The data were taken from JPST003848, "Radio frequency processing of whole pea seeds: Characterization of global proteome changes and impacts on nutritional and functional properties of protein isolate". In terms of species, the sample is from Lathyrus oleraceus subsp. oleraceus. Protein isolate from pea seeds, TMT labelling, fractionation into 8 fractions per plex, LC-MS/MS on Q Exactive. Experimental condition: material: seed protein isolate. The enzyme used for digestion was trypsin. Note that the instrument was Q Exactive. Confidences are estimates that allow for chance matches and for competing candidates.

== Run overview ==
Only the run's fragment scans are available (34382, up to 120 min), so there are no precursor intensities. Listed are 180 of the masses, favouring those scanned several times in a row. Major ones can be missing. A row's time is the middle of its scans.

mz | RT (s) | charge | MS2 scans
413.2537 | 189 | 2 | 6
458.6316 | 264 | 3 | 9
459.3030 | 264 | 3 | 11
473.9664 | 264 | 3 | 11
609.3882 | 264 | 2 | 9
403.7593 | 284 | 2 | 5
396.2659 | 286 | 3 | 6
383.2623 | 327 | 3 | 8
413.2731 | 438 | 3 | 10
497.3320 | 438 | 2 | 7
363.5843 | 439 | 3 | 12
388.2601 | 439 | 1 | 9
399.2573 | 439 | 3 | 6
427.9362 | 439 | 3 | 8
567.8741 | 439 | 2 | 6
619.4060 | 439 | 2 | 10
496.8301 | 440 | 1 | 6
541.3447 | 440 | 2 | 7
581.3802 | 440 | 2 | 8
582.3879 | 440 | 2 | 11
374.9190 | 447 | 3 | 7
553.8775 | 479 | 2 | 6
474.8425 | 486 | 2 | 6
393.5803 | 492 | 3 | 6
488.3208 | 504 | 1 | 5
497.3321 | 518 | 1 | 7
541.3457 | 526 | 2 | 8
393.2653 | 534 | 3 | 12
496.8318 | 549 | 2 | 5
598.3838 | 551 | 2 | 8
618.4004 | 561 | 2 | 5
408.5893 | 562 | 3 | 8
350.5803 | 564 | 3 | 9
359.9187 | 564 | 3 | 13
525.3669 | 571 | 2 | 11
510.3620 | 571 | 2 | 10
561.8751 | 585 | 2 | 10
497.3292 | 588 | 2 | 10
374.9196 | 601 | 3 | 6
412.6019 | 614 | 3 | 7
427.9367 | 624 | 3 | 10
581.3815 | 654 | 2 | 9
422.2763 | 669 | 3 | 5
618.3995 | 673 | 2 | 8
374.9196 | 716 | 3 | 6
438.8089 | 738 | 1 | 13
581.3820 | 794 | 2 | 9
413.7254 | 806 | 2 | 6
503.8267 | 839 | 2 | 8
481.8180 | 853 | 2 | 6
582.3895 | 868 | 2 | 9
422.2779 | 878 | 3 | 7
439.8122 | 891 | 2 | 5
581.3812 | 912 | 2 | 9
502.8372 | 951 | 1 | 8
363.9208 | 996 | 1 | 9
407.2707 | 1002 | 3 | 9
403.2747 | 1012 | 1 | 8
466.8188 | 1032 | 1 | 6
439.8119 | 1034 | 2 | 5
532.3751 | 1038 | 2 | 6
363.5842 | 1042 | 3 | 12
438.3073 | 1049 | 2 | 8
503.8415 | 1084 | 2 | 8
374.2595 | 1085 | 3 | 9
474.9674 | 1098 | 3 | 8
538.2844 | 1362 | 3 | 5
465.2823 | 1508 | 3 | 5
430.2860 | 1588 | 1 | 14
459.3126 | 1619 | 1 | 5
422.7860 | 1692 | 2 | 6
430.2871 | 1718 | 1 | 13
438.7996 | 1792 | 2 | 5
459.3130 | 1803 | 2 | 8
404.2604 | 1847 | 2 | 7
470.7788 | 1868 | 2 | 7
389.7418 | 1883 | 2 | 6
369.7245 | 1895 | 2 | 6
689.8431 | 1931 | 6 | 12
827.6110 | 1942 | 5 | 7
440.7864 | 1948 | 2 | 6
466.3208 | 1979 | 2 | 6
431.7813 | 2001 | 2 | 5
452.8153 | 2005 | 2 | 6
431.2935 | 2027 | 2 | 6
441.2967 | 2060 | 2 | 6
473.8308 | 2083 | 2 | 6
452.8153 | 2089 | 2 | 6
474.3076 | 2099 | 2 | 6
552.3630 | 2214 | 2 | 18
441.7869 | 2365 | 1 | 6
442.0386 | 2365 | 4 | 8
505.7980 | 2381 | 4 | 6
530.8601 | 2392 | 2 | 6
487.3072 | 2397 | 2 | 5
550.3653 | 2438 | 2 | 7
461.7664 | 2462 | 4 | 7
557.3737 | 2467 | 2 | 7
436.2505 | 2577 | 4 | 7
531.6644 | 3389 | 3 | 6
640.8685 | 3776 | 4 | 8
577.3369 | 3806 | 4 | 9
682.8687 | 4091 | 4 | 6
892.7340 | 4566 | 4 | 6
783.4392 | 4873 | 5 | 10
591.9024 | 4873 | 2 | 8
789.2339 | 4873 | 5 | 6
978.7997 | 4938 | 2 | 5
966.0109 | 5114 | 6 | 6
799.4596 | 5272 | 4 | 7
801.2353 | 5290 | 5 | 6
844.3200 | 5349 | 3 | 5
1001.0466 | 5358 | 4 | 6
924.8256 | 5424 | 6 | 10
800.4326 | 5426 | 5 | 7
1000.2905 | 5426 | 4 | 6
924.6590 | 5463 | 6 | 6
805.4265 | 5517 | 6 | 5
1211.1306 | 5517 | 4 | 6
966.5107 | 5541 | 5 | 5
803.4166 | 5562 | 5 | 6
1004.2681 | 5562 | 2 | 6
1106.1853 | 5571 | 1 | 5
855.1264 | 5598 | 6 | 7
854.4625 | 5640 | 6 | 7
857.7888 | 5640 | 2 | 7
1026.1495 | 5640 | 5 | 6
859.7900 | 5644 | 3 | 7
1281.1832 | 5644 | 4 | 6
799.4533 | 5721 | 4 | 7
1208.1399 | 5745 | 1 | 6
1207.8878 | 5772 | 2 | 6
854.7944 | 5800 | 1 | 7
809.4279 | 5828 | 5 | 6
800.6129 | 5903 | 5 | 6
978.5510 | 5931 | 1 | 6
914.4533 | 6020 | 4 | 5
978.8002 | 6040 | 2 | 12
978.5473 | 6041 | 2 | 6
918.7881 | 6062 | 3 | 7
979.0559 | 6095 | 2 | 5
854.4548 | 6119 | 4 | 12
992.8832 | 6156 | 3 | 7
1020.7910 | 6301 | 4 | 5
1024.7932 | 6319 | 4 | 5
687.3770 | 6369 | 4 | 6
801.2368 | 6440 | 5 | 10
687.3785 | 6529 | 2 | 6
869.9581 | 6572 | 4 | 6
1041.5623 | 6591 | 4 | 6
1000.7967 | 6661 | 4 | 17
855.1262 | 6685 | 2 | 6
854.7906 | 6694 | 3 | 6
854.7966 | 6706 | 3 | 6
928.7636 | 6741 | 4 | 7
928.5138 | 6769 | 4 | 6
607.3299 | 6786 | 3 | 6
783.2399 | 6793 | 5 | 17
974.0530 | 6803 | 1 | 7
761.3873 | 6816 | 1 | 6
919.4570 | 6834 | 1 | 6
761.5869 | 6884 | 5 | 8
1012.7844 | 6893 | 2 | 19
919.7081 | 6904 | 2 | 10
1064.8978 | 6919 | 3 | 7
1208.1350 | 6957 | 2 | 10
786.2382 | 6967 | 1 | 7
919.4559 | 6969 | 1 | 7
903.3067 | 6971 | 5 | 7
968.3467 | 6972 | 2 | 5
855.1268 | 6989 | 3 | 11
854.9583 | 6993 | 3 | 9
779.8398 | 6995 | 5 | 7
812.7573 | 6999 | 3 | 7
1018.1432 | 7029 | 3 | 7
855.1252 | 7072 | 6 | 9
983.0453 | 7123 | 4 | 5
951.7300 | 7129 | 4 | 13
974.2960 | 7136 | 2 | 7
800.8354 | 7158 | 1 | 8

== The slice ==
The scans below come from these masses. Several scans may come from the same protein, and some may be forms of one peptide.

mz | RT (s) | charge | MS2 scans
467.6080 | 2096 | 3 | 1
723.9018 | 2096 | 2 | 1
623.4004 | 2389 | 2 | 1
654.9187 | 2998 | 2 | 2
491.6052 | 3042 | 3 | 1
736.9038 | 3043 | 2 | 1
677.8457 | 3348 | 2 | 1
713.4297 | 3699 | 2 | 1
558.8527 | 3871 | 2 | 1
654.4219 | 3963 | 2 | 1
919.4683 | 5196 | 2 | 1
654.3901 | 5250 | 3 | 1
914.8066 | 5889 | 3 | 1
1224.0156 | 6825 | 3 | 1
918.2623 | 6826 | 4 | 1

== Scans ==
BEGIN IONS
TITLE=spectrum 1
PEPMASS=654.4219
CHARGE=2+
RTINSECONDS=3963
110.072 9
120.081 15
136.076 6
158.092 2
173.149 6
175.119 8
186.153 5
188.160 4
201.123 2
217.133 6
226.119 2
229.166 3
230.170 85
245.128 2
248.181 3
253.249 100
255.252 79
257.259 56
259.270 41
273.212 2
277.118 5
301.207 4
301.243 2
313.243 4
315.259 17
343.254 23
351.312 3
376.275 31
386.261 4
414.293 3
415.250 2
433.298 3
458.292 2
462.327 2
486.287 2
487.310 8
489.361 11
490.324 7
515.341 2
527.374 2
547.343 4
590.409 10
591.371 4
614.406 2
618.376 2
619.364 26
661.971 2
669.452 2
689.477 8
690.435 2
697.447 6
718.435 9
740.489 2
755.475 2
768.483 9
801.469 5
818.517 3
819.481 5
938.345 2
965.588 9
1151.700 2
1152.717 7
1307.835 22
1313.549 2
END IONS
Peaks accounted for: 376.275 (y1+), 489.361 (y2+), 590.409 (y3+), 689.477 (y4+), 818.517 (y5+), 965.588 (y6+), 343.254 (b1+), 490.324 (b2+), 619.364 (b3+), 718.435 (b4+), 819.481 (b5+), 801.469 (b5-H2O+), 315.259 (a1+), 462.327 (a2+), 591.371 (a3+), 690.435 (a4+), 1307.835 (p+), 120.081 (immonium F), 230.170 (intact tag)
Candidates: {"(+229.16)-IFEVTLK(+229.16)": 0.99}

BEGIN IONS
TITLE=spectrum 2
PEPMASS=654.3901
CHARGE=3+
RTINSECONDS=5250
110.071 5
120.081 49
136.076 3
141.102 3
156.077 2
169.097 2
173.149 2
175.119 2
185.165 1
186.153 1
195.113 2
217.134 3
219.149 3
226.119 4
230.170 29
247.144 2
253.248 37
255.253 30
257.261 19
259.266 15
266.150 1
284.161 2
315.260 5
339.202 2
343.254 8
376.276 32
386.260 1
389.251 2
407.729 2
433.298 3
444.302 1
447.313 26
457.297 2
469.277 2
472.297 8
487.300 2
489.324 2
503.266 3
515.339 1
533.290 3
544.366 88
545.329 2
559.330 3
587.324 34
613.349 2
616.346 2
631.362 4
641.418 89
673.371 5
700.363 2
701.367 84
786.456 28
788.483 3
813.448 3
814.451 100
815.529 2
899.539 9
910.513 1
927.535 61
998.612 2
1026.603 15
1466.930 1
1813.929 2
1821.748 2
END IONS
Peaks accounted for: 376.276 (y1+), 447.313 (y2+), 544.366 (y3+), 641.418 (y4+), 788.483 (y5+), 343.254 (b1+), 472.297 (b2+), 587.324 (b3+), 701.367 (b4+), 814.451 (b5+), 927.535 (b6+), 1026.603 (b7+), 910.513 (b6-NH3+), 315.260 (a1+), 444.302 (a2+), 559.330 (a3+), 673.371 (a4+), 786.456 (a5+), 899.539 (a6+), 998.612 (a7+), 141.102 (PA-CO internal), 169.097 (PA internal), 195.113 (PP internal), 219.149 (VF-CO internal), 247.144 (VF internal), 266.150 (PPA internal), 120.081 (immonium F), 230.170 (intact tag)
Candidates: {"(+229.16)-IEDNLLVFFPPAK(+229.16)": 0.99}

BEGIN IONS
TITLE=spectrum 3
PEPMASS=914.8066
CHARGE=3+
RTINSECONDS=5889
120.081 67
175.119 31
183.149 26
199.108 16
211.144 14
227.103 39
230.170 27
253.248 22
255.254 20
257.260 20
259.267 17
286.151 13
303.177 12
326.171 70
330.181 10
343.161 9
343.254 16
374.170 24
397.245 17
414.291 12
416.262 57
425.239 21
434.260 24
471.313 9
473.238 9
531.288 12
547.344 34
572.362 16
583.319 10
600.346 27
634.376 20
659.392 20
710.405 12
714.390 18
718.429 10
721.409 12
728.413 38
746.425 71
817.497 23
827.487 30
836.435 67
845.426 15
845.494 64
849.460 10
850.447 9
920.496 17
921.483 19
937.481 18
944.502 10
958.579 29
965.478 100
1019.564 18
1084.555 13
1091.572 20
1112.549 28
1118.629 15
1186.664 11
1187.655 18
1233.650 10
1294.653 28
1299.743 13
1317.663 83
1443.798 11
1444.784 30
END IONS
Peaks accounted for: 175.119 (y1+), 303.177 (y2+), 600.346 (y5+), 714.390 (y6+), 845.426 (y7+), 944.502 (y8+), 1091.572 (y9+), 1317.663 (y11+), 434.260 (b2+), 547.344 (b3+), 634.376 (b4+), 721.409 (b5+), 836.435 (b6+), 965.478 (b7+), 1112.549 (b8+), 286.151 (y2-NH3+), 583.319 (y5-NH3+), 1294.653 (b10-H2O+), 937.481 (a7+), 1084.555 (a8+), 374.170 (PEF internal), 473.238 (PEFV internal), 120.081 (immonium F), 230.170 (intact tag)
Candidates: {"(+229.16)-GFISSDEFLSIPEFVMNPISQR": 0.99}

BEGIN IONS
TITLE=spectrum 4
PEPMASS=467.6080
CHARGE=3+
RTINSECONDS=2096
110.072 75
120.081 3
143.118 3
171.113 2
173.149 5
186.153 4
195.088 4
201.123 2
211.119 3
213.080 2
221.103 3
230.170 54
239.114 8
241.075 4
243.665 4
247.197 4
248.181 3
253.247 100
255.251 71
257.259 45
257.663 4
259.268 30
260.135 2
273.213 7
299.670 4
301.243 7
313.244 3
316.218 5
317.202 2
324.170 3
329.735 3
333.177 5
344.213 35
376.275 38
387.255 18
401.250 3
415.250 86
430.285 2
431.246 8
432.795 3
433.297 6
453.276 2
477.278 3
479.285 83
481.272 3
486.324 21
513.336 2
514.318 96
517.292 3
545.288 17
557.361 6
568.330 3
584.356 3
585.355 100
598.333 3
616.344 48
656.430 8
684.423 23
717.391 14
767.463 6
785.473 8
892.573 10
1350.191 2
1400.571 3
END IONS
Peaks accounted for: 376.275 (y1+), 479.285 (y2+), 616.344 (y3+), 717.391 (y4+), 344.213 (b1+), 415.250 (b2+), 514.318 (b3+), 585.355 (b4+), 684.423 (b5+), 785.473 (b6+), 598.333 (y3-H2O+), 568.330 (b4-NH3+), 767.463 (b6-H2O+), 316.218 (a1+), 387.255 (a2+), 486.324 (a3+), 557.361 (a4+), 656.430 (a5+), 143.118 (AV-CO internal), 171.113 (AV internal), 201.123 (VT internal), 211.119 (TH-CO internal), 213.080 (HC-CO internal), 221.103 (TH-H2O internal), 239.114 (TH internal), 241.075 (HC internal), 110.072 (immonium H), 230.170 (intact tag)
Candidates: {"[+229.1629]-NAVAVTHCK[+229.1629]": 0.90}

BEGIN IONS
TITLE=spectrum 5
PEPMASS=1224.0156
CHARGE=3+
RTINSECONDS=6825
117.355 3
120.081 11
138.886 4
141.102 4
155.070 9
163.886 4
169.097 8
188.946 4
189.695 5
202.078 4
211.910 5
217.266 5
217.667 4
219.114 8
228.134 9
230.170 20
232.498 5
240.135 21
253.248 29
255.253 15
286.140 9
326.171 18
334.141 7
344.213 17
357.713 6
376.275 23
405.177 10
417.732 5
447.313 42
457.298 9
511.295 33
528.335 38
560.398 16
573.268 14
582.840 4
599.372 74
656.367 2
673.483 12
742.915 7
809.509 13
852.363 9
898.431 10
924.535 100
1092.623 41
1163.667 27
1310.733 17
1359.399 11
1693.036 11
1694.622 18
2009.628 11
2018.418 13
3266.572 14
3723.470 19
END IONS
Peaks accounted for: 376.275 (y1+), 447.313 (y2+), 560.398 (y3+), 673.483 (y4+), 344.213 (b1+), 457.298 (b2+), 528.335 (b3+), 599.372 (b4+), 809.509 (b6+), 924.535 (b7+), 1092.623 (b9+), 1163.667 (b10+), 1310.733 (b11+), 141.102 (AP-CO internal), 169.097 (AP internal), 219.114 (AF internal), 228.134 (VQ internal), 240.135 (AAP internal), 286.140 (DAV internal), 326.171 (PLD internal), 334.141 (FAD internal), 405.177 (AFAD internal), 573.268 (PAAFAD internal), 120.081 (immonium F), 230.170 (intact tag)
Candidates: {"(+229.16)-NIAAPLDPAAFADAVVQIYLDNAGDLELIAK(+229.16)": 0.90}

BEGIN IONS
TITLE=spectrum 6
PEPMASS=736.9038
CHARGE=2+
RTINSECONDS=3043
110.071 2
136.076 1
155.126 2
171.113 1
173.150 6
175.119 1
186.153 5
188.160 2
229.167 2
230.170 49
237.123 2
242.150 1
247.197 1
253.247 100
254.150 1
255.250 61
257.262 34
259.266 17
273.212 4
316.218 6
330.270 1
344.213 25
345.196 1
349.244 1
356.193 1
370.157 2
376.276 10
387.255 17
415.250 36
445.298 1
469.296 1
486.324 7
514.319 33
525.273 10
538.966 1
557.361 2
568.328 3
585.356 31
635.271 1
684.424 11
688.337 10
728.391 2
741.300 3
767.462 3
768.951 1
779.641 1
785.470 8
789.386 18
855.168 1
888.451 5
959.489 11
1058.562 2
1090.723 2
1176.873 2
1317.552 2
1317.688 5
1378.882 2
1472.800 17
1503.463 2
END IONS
Peaks accounted for: 376.276 (y1+), 525.273 (y2+), 688.337 (y3+), 789.386 (y4+), 888.451 (y5+), 959.489 (y6+), 1058.562 (y7+), 344.213 (b1+), 415.250 (b2+), 514.319 (b3+), 585.356 (b4+), 684.424 (b5+), 785.470 (b6+), 568.328 (b4-NH3+), 767.462 (b6-H2O+), 316.218 (a1+), 387.255 (a2+), 486.324 (a3+), 557.361 (a4+), 728.391 (p-NH3++), 1472.800 (p+), 171.113 (AV internal), 242.150 (AVA internal), 136.076 (immonium Y), 230.170 (intact tag)
Candidates: {"[+229.1629]-NAVAVTYC[+45.9877]K[+229.1629]": 0.90}

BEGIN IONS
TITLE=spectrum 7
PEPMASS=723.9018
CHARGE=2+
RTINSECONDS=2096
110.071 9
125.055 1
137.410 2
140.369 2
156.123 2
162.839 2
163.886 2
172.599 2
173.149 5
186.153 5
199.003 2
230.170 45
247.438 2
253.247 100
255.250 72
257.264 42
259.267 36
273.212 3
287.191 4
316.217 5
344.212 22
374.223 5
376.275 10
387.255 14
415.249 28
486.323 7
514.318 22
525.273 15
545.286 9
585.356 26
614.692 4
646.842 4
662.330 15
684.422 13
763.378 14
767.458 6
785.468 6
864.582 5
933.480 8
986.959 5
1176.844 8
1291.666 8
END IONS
Compared with scan 4, the neutral mass is about 45.99 Da heavier. Recurring here: that scan's b1+, b2+, b3+, b4+, b5+, b6+ and y1+. Shifted by that mass: that scan's y2+ to 525.273, y3+ to 662.330, y4+ to 763.378.
Peaks accounted for: 376.275 (y1+), 525.273 (y2+), 662.330 (y3+), 763.378 (y4+), 933.480 (y6+), 344.212 (b1+), 415.249 (b2+), 514.318 (b3+), 585.356 (b4+), 684.422 (b5+), 785.468 (b6+), 767.458 (b6-H2O+), 316.217 (a1+), 387.255 (a2+), 486.323 (a3+), 110.071 (immonium H), 230.170 (intact tag)
Candidates: {"[+229.1629]-NAVAVTHC[+45.9877]K[+229.1629]": 0.90}

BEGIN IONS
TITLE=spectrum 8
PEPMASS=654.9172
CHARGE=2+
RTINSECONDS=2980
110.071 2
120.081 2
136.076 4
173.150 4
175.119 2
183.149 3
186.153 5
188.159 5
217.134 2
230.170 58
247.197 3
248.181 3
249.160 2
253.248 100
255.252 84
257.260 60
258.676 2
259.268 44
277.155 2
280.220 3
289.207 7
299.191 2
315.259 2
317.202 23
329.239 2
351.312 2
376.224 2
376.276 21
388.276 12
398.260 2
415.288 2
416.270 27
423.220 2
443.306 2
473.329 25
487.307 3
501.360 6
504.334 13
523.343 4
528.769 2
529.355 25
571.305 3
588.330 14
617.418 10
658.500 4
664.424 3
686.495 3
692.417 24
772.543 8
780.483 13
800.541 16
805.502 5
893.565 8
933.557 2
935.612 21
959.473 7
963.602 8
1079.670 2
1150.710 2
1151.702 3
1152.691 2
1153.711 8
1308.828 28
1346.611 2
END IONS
Peaks accounted for: 376.276 (y1+), 504.334 (y2+), 617.418 (y3+), 780.483 (y4+), 893.565 (y5+), 317.202 (b1+), 416.270 (b2+), 529.355 (b3+), 692.417 (b4+), 805.502 (b5+), 933.557 (b6+), 487.307 (y2-NH3+), 398.260 (b2-H2O+), 289.207 (a1+), 388.276 (a2+), 501.360 (a3+), 664.424 (a4+), 1308.828 (p+), 376.224 (VIY internal), 136.076 (immonium Y), 230.170 (intact tag)
Candidates: {"(+229.16)-SVIYIQK(+229.16)": 0.99}

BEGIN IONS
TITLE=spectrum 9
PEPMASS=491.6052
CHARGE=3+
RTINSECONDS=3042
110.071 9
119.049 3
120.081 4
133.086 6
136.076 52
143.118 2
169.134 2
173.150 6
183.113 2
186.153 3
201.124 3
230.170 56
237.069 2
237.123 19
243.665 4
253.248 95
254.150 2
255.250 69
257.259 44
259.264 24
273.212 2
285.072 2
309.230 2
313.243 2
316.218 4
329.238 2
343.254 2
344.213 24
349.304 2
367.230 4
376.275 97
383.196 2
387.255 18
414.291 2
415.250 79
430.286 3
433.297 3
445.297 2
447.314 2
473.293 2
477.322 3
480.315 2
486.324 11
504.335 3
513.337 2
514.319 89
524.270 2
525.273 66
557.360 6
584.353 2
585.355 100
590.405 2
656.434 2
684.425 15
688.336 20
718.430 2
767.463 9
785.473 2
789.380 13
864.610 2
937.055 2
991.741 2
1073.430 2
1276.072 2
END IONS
The same neutral mass as scan 6, in a different charge state and at about the same time. Recurring here: scan 6's b3+, b4+, b5+, b6+, y1+, y2+, y3+ and y4+.
Peaks accounted for: 376.275 (y1+), 525.273 (y2+), 688.336 (y3+), 789.380 (y4+), 344.213 (b1+), 415.250 (b2+), 514.319 (b3+), 585.355 (b4+), 684.425 (b5+), 785.473 (b6+), 767.463 (b6-H2O+), 316.218 (a1+), 387.255 (a2+), 486.324 (a3+), 557.360 (a4+), 656.434 (a5+), 183.113 (VT-H2O internal), 201.124 (VT internal), 136.076 (immonium Y), 230.170 (intact tag)
Candidates: {"[+229.1629]-NAVAVTYC[+45.9877]K[+229.1629]": 0.90}

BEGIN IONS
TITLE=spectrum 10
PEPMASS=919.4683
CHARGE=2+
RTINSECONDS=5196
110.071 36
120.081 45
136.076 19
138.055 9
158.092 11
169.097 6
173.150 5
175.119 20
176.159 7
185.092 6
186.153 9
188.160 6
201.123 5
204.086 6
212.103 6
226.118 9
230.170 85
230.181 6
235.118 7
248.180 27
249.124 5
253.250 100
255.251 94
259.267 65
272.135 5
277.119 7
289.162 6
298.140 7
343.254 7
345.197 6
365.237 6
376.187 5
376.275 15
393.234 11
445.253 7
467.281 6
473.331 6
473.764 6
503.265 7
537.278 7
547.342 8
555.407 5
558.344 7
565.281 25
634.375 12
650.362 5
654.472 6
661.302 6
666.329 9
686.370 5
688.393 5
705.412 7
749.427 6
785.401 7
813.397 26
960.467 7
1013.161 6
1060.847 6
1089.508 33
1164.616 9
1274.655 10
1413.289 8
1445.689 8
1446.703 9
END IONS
Peaks accounted for: 175.119 (y1+), 289.162 (y3+), 537.278 (y5+), 650.362 (y6+), 749.427 (y7+), 393.234 (b1+), 565.281 (b3+), 666.329 (b4+), 813.397 (b5+), 960.467 (b6+), 1089.508 (b7+), 158.092 (y1-NH3+), 272.135 (y3-NH3+), 365.237 (a1+), 785.401 (a5+), 376.187 (FEV internal), 120.081 (immonium F), 136.076 (immonium Y), 230.170 (intact tag)
Candidates: {"(+229.16)-YGDTFFEVIFTGGR": 0.99}

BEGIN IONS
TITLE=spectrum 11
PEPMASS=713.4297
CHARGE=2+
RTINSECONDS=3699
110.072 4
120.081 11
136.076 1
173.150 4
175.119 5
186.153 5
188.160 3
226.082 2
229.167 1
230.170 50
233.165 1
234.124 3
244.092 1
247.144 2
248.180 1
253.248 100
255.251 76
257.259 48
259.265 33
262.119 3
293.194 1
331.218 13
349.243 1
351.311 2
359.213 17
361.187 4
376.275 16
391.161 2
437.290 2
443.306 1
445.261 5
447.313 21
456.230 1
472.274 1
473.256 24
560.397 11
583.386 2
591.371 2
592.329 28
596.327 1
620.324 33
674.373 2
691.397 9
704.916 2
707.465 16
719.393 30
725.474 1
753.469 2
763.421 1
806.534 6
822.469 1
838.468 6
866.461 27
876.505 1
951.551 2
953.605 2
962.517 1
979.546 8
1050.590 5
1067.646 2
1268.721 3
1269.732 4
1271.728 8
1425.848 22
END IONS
Peaks accounted for: 376.275 (y1+), 447.313 (y2+), 560.397 (y3+), 707.465 (y4+), 806.534 (y5+), 953.605 (y6+), 1067.646 (y7+), 359.213 (b1+), 473.256 (b2+), 620.324 (b3+), 719.393 (b4+), 866.461 (b5+), 979.546 (b6+), 1050.590 (b7+), 456.230 (b2-NH3+), 962.517 (b6-NH3+), 331.218 (a1+), 445.261 (a2+), 592.329 (a3+), 691.397 (a4+), 838.468 (a5+), 951.551 (a6+), 704.916 (p-NH3++), 1425.848 (p+), 361.187 (NFV internal), 120.081 (immonium F), 230.170 (intact tag)
Candidates: {"(+229.16)-ENFVFIAK(+229.16)": 0.99}

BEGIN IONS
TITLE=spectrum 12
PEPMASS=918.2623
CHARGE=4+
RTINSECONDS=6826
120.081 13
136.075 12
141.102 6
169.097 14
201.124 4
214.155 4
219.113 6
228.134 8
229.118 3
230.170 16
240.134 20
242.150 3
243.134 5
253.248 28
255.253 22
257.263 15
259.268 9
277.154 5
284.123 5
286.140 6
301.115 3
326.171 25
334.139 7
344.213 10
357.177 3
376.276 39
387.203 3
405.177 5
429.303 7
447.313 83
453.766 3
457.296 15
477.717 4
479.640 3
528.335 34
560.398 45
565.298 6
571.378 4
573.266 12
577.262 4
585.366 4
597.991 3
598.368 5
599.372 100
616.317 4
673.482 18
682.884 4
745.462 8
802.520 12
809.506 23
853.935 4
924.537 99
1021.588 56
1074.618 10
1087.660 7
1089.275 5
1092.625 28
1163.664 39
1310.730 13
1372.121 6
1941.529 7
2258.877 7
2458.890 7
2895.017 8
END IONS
Same neutral mass as scan 5, at another charge and at about the same time. Recurring here: scan 5's b7+, b9+, b10+, b11+, y1+, y2+, y3+ and y4+.
Peaks accounted for: 376.276 (y1+), 447.313 (y2+), 560.398 (y3+), 673.482 (y4+), 802.520 (y5+), 1087.660 (y8+), 344.213 (b1+), 457.296 (b2+), 528.335 (b3+), 599.372 (b4+), 809.506 (b6+), 924.537 (b7+), 1021.588 (b8+), 1092.625 (b9+), 1163.664 (b10+), 1310.730 (b11+), 1074.618 (b9-H2O+), 429.303 (a2+), 571.378 (a4+), 141.102 (AP-CO internal), 169.097 (AP internal), 201.124 (LD-CO internal), 214.155 (QI-CO internal), 219.113 (AF internal), 228.134 (VQ internal), 229.118 (LD internal), 240.134 (AAP internal), 242.150 (QI internal), 243.134 (LE internal), 277.154 (IY internal), 284.123 (DPA internal), 286.140 (DAV internal), 301.115 (DNA internal), 326.171 (PLD internal), 334.139 (FAD internal), 357.177 (ADAV internal), 387.203 (PAAF internal), 405.177 (AFAD internal), 565.298 (PLDPAA internal), 573.266 (PAAFAD internal), 120.081 (immonium F), 136.075 (immonium Y), 230.170 (intact tag)
Candidates: {"(+229.16)-NIAAPLDPAAFADAVVQIYLDNAGDLELIAK(+229.16)": 0.99}

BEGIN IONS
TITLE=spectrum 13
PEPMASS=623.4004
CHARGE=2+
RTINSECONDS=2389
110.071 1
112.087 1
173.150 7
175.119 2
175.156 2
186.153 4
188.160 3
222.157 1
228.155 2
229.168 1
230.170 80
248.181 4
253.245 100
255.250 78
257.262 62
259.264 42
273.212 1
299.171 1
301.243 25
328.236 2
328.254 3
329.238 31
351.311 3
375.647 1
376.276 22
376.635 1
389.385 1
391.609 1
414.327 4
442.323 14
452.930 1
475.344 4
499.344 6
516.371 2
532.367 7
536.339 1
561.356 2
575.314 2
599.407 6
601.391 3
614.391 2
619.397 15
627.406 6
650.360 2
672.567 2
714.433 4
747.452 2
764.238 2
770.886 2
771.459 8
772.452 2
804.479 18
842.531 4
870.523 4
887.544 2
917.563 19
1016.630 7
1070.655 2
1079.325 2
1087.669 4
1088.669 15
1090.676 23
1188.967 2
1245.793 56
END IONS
Peaks accounted for: 376.276 (y1+), 475.344 (y2+), 532.367 (y3+), 619.397 (y4+), 747.452 (y5+), 804.479 (y6+), 917.563 (y7+), 329.238 (b1+), 442.323 (b2+), 499.344 (b3+), 627.406 (b4+), 714.433 (b5+), 771.459 (b6+), 870.523 (b7+), 601.391 (y4-H2O+), 301.243 (a1+), 414.327 (a2+), 599.407 (a4+), 842.531 (a7+), 614.391 (p-H2O++), 1245.793 (p+), 299.171 (LGQ internal), 230.170 (intact tag)
Candidates: {"(+229.16)-VLGQSGVK(+229.16)": 0.99}

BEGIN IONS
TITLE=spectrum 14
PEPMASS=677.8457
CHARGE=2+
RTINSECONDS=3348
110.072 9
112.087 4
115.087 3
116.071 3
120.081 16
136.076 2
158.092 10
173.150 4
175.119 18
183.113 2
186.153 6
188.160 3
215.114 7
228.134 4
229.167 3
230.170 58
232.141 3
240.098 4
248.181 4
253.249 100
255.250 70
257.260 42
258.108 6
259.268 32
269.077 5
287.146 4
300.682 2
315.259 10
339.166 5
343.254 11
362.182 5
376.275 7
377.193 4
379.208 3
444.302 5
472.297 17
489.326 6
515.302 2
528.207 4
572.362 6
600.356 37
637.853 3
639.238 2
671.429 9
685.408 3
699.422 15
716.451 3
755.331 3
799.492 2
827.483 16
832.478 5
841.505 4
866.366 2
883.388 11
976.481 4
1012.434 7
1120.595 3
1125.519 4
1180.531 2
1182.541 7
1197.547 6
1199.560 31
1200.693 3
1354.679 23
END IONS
Peaks accounted for: 175.119 (y1+), 232.141 (y2+), 379.208 (y3+), 528.207 (y4+), 755.331 (y6+), 883.388 (y7+), 1012.434 (y8+), 343.254 (b1+), 472.297 (b2+), 600.356 (b3+), 699.422 (b4+), 827.483 (b5+), 976.481 (b6+), 158.092 (y1-NH3+), 215.114 (y2-NH3+), 362.182 (y3-NH3+), 639.238 (y5-NH3+), 866.366 (y7-NH3+), 315.259 (a1+), 444.302 (a2+), 572.362 (a3+), 671.429 (a4+), 799.492 (a5+), 1354.679 (p+), 112.087 (immonium R-NH3), 120.081 (immonium F), 230.170 (intact tag)
Candidates: {"[+229.1629]-LEQVQC[+45.9877]FGR": 0.90}

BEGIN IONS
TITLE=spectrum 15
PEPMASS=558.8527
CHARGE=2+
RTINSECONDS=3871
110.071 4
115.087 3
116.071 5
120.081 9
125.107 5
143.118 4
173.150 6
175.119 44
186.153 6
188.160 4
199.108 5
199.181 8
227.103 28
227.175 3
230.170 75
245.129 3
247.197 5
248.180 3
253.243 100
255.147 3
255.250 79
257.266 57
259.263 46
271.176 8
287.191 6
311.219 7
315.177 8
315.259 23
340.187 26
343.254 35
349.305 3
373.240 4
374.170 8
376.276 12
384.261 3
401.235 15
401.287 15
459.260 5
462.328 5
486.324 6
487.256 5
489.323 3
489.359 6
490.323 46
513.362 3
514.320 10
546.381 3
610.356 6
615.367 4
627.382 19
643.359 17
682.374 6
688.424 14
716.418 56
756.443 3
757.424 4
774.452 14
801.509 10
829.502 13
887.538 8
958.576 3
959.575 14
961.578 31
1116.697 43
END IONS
Peaks accounted for: 175.119 (y1+), 401.287 (y3+), 627.382 (y5+), 774.452 (y6+), 343.254 (b1+), 490.323 (b2+), 716.418 (b4+), 829.502 (b5+), 271.176 (y2-NH3+), 384.261 (y3-NH3+), 610.356 (y5-NH3+), 756.443 (y6-H2O+), 757.424 (y6-NH3+), 315.259 (a1+), 462.328 (a2+), 688.424 (a4+), 801.509 (a5+), 1116.697 (p+), 340.187 (PEI internal), 374.170 (FPE internal), 487.256 (FPEI internal), 120.081 (immonium F), 230.170 (intact tag)
Candidates: {"(+229.16)-LFPEIIR": 0.98}

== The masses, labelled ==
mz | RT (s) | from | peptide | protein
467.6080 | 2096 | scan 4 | [+229.1629]-NAVAVTHCK[+229.1629] | a variant or close relative of 40S ribosomal protein S16 (A0A9D4YMT2)
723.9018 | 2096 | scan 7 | [+229.1629]-NAVAVTHC[+45.9877]K[+229.1629] | a variant or close relative of 40S ribosomal protein S16 (A0A9D4YMT2)
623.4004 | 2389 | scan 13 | (+229.16)-VLGQSGVK(+229.16) | EF-hand domain-containing protein (A0A9D5AP87)
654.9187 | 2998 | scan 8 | (+229.16)-SVIYIQK(+229.16) | W2 domain-containing protein (A0A9D4XVS8)
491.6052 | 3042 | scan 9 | [+229.1629]-NAVAVTYC[+45.9877]K[+229.1629] | 40S ribosomal protein S16 (A0A9D4YMT2)
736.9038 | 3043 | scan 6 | [+229.1629]-NAVAVTYC[+45.9877]K[+229.1629] | 40S ribosomal protein S16 (A0A9D4YMT2)
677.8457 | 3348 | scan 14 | [+229.1629]-LEQVQC[+45.9877]FGR | 40S ribosomal protein S16 (A0A9D4YMT2)
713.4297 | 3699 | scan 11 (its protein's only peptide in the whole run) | (+229.16)-ENFVFIAK(+229.16) | 14-3-3 protein 9 (A0A9D4X3V0) (rests on one peptide)
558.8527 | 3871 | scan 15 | (+229.16)-LFPEIIR | W2 domain-containing protein (A0A9D4XVS8)
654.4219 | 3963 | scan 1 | (+229.16)-IFEVTLK(+229.16) | W2 domain-containing protein (A0A9D4XVS8)
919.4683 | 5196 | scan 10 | (+229.16)-YGDTFFEVIFTGGR | W2 domain-containing protein (A0A9D4XVS8)
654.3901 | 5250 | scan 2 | (+229.16)-IEDNLLVFFPPAK(+229.16) | W2 domain-containing protein (A0A9D4XVS8)
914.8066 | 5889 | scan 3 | (+229.16)-GFISSDEFLSIPEFVMNPISQR | EF-hand domain-containing protein (A0A9D5AP87)
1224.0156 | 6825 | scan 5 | (+229.16)-NIAAPLDPAAFADAVVQIYLDNAGDLELIAK(+229.16) | W2 domain-containing protein (A0A9D4XVS8)
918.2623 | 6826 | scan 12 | (+229.16)-NIAAPLDPAAFADAVVQIYLDNAGDLELIAK(+229.16) | W2 domain-containing protein (A0A9D4XVS8)

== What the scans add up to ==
- Scans 1, 2, 5, 8, 10, 12 and 15: 6 peptides of W2 domain-containing protein (KIW84_033421, A0A9D4XVS8). These scans cover residues 20-50, 62-75, 106-112, 210-222, 248-254 and 358-364 of its 411 residues.
- Scans 3 and 13: 2 peptides of EF-hand domain-containing protein (KIW84_058341, A0A9D5AP87). These scans cover residues 45-66 and 160-167 of its 175 residues.
- Scans 4, 6, 7, 9 and 14: 3 peptides of 40S ribosomal protein S16 (KIW84_010238, A0A9D4YMT2) or of its close relatives.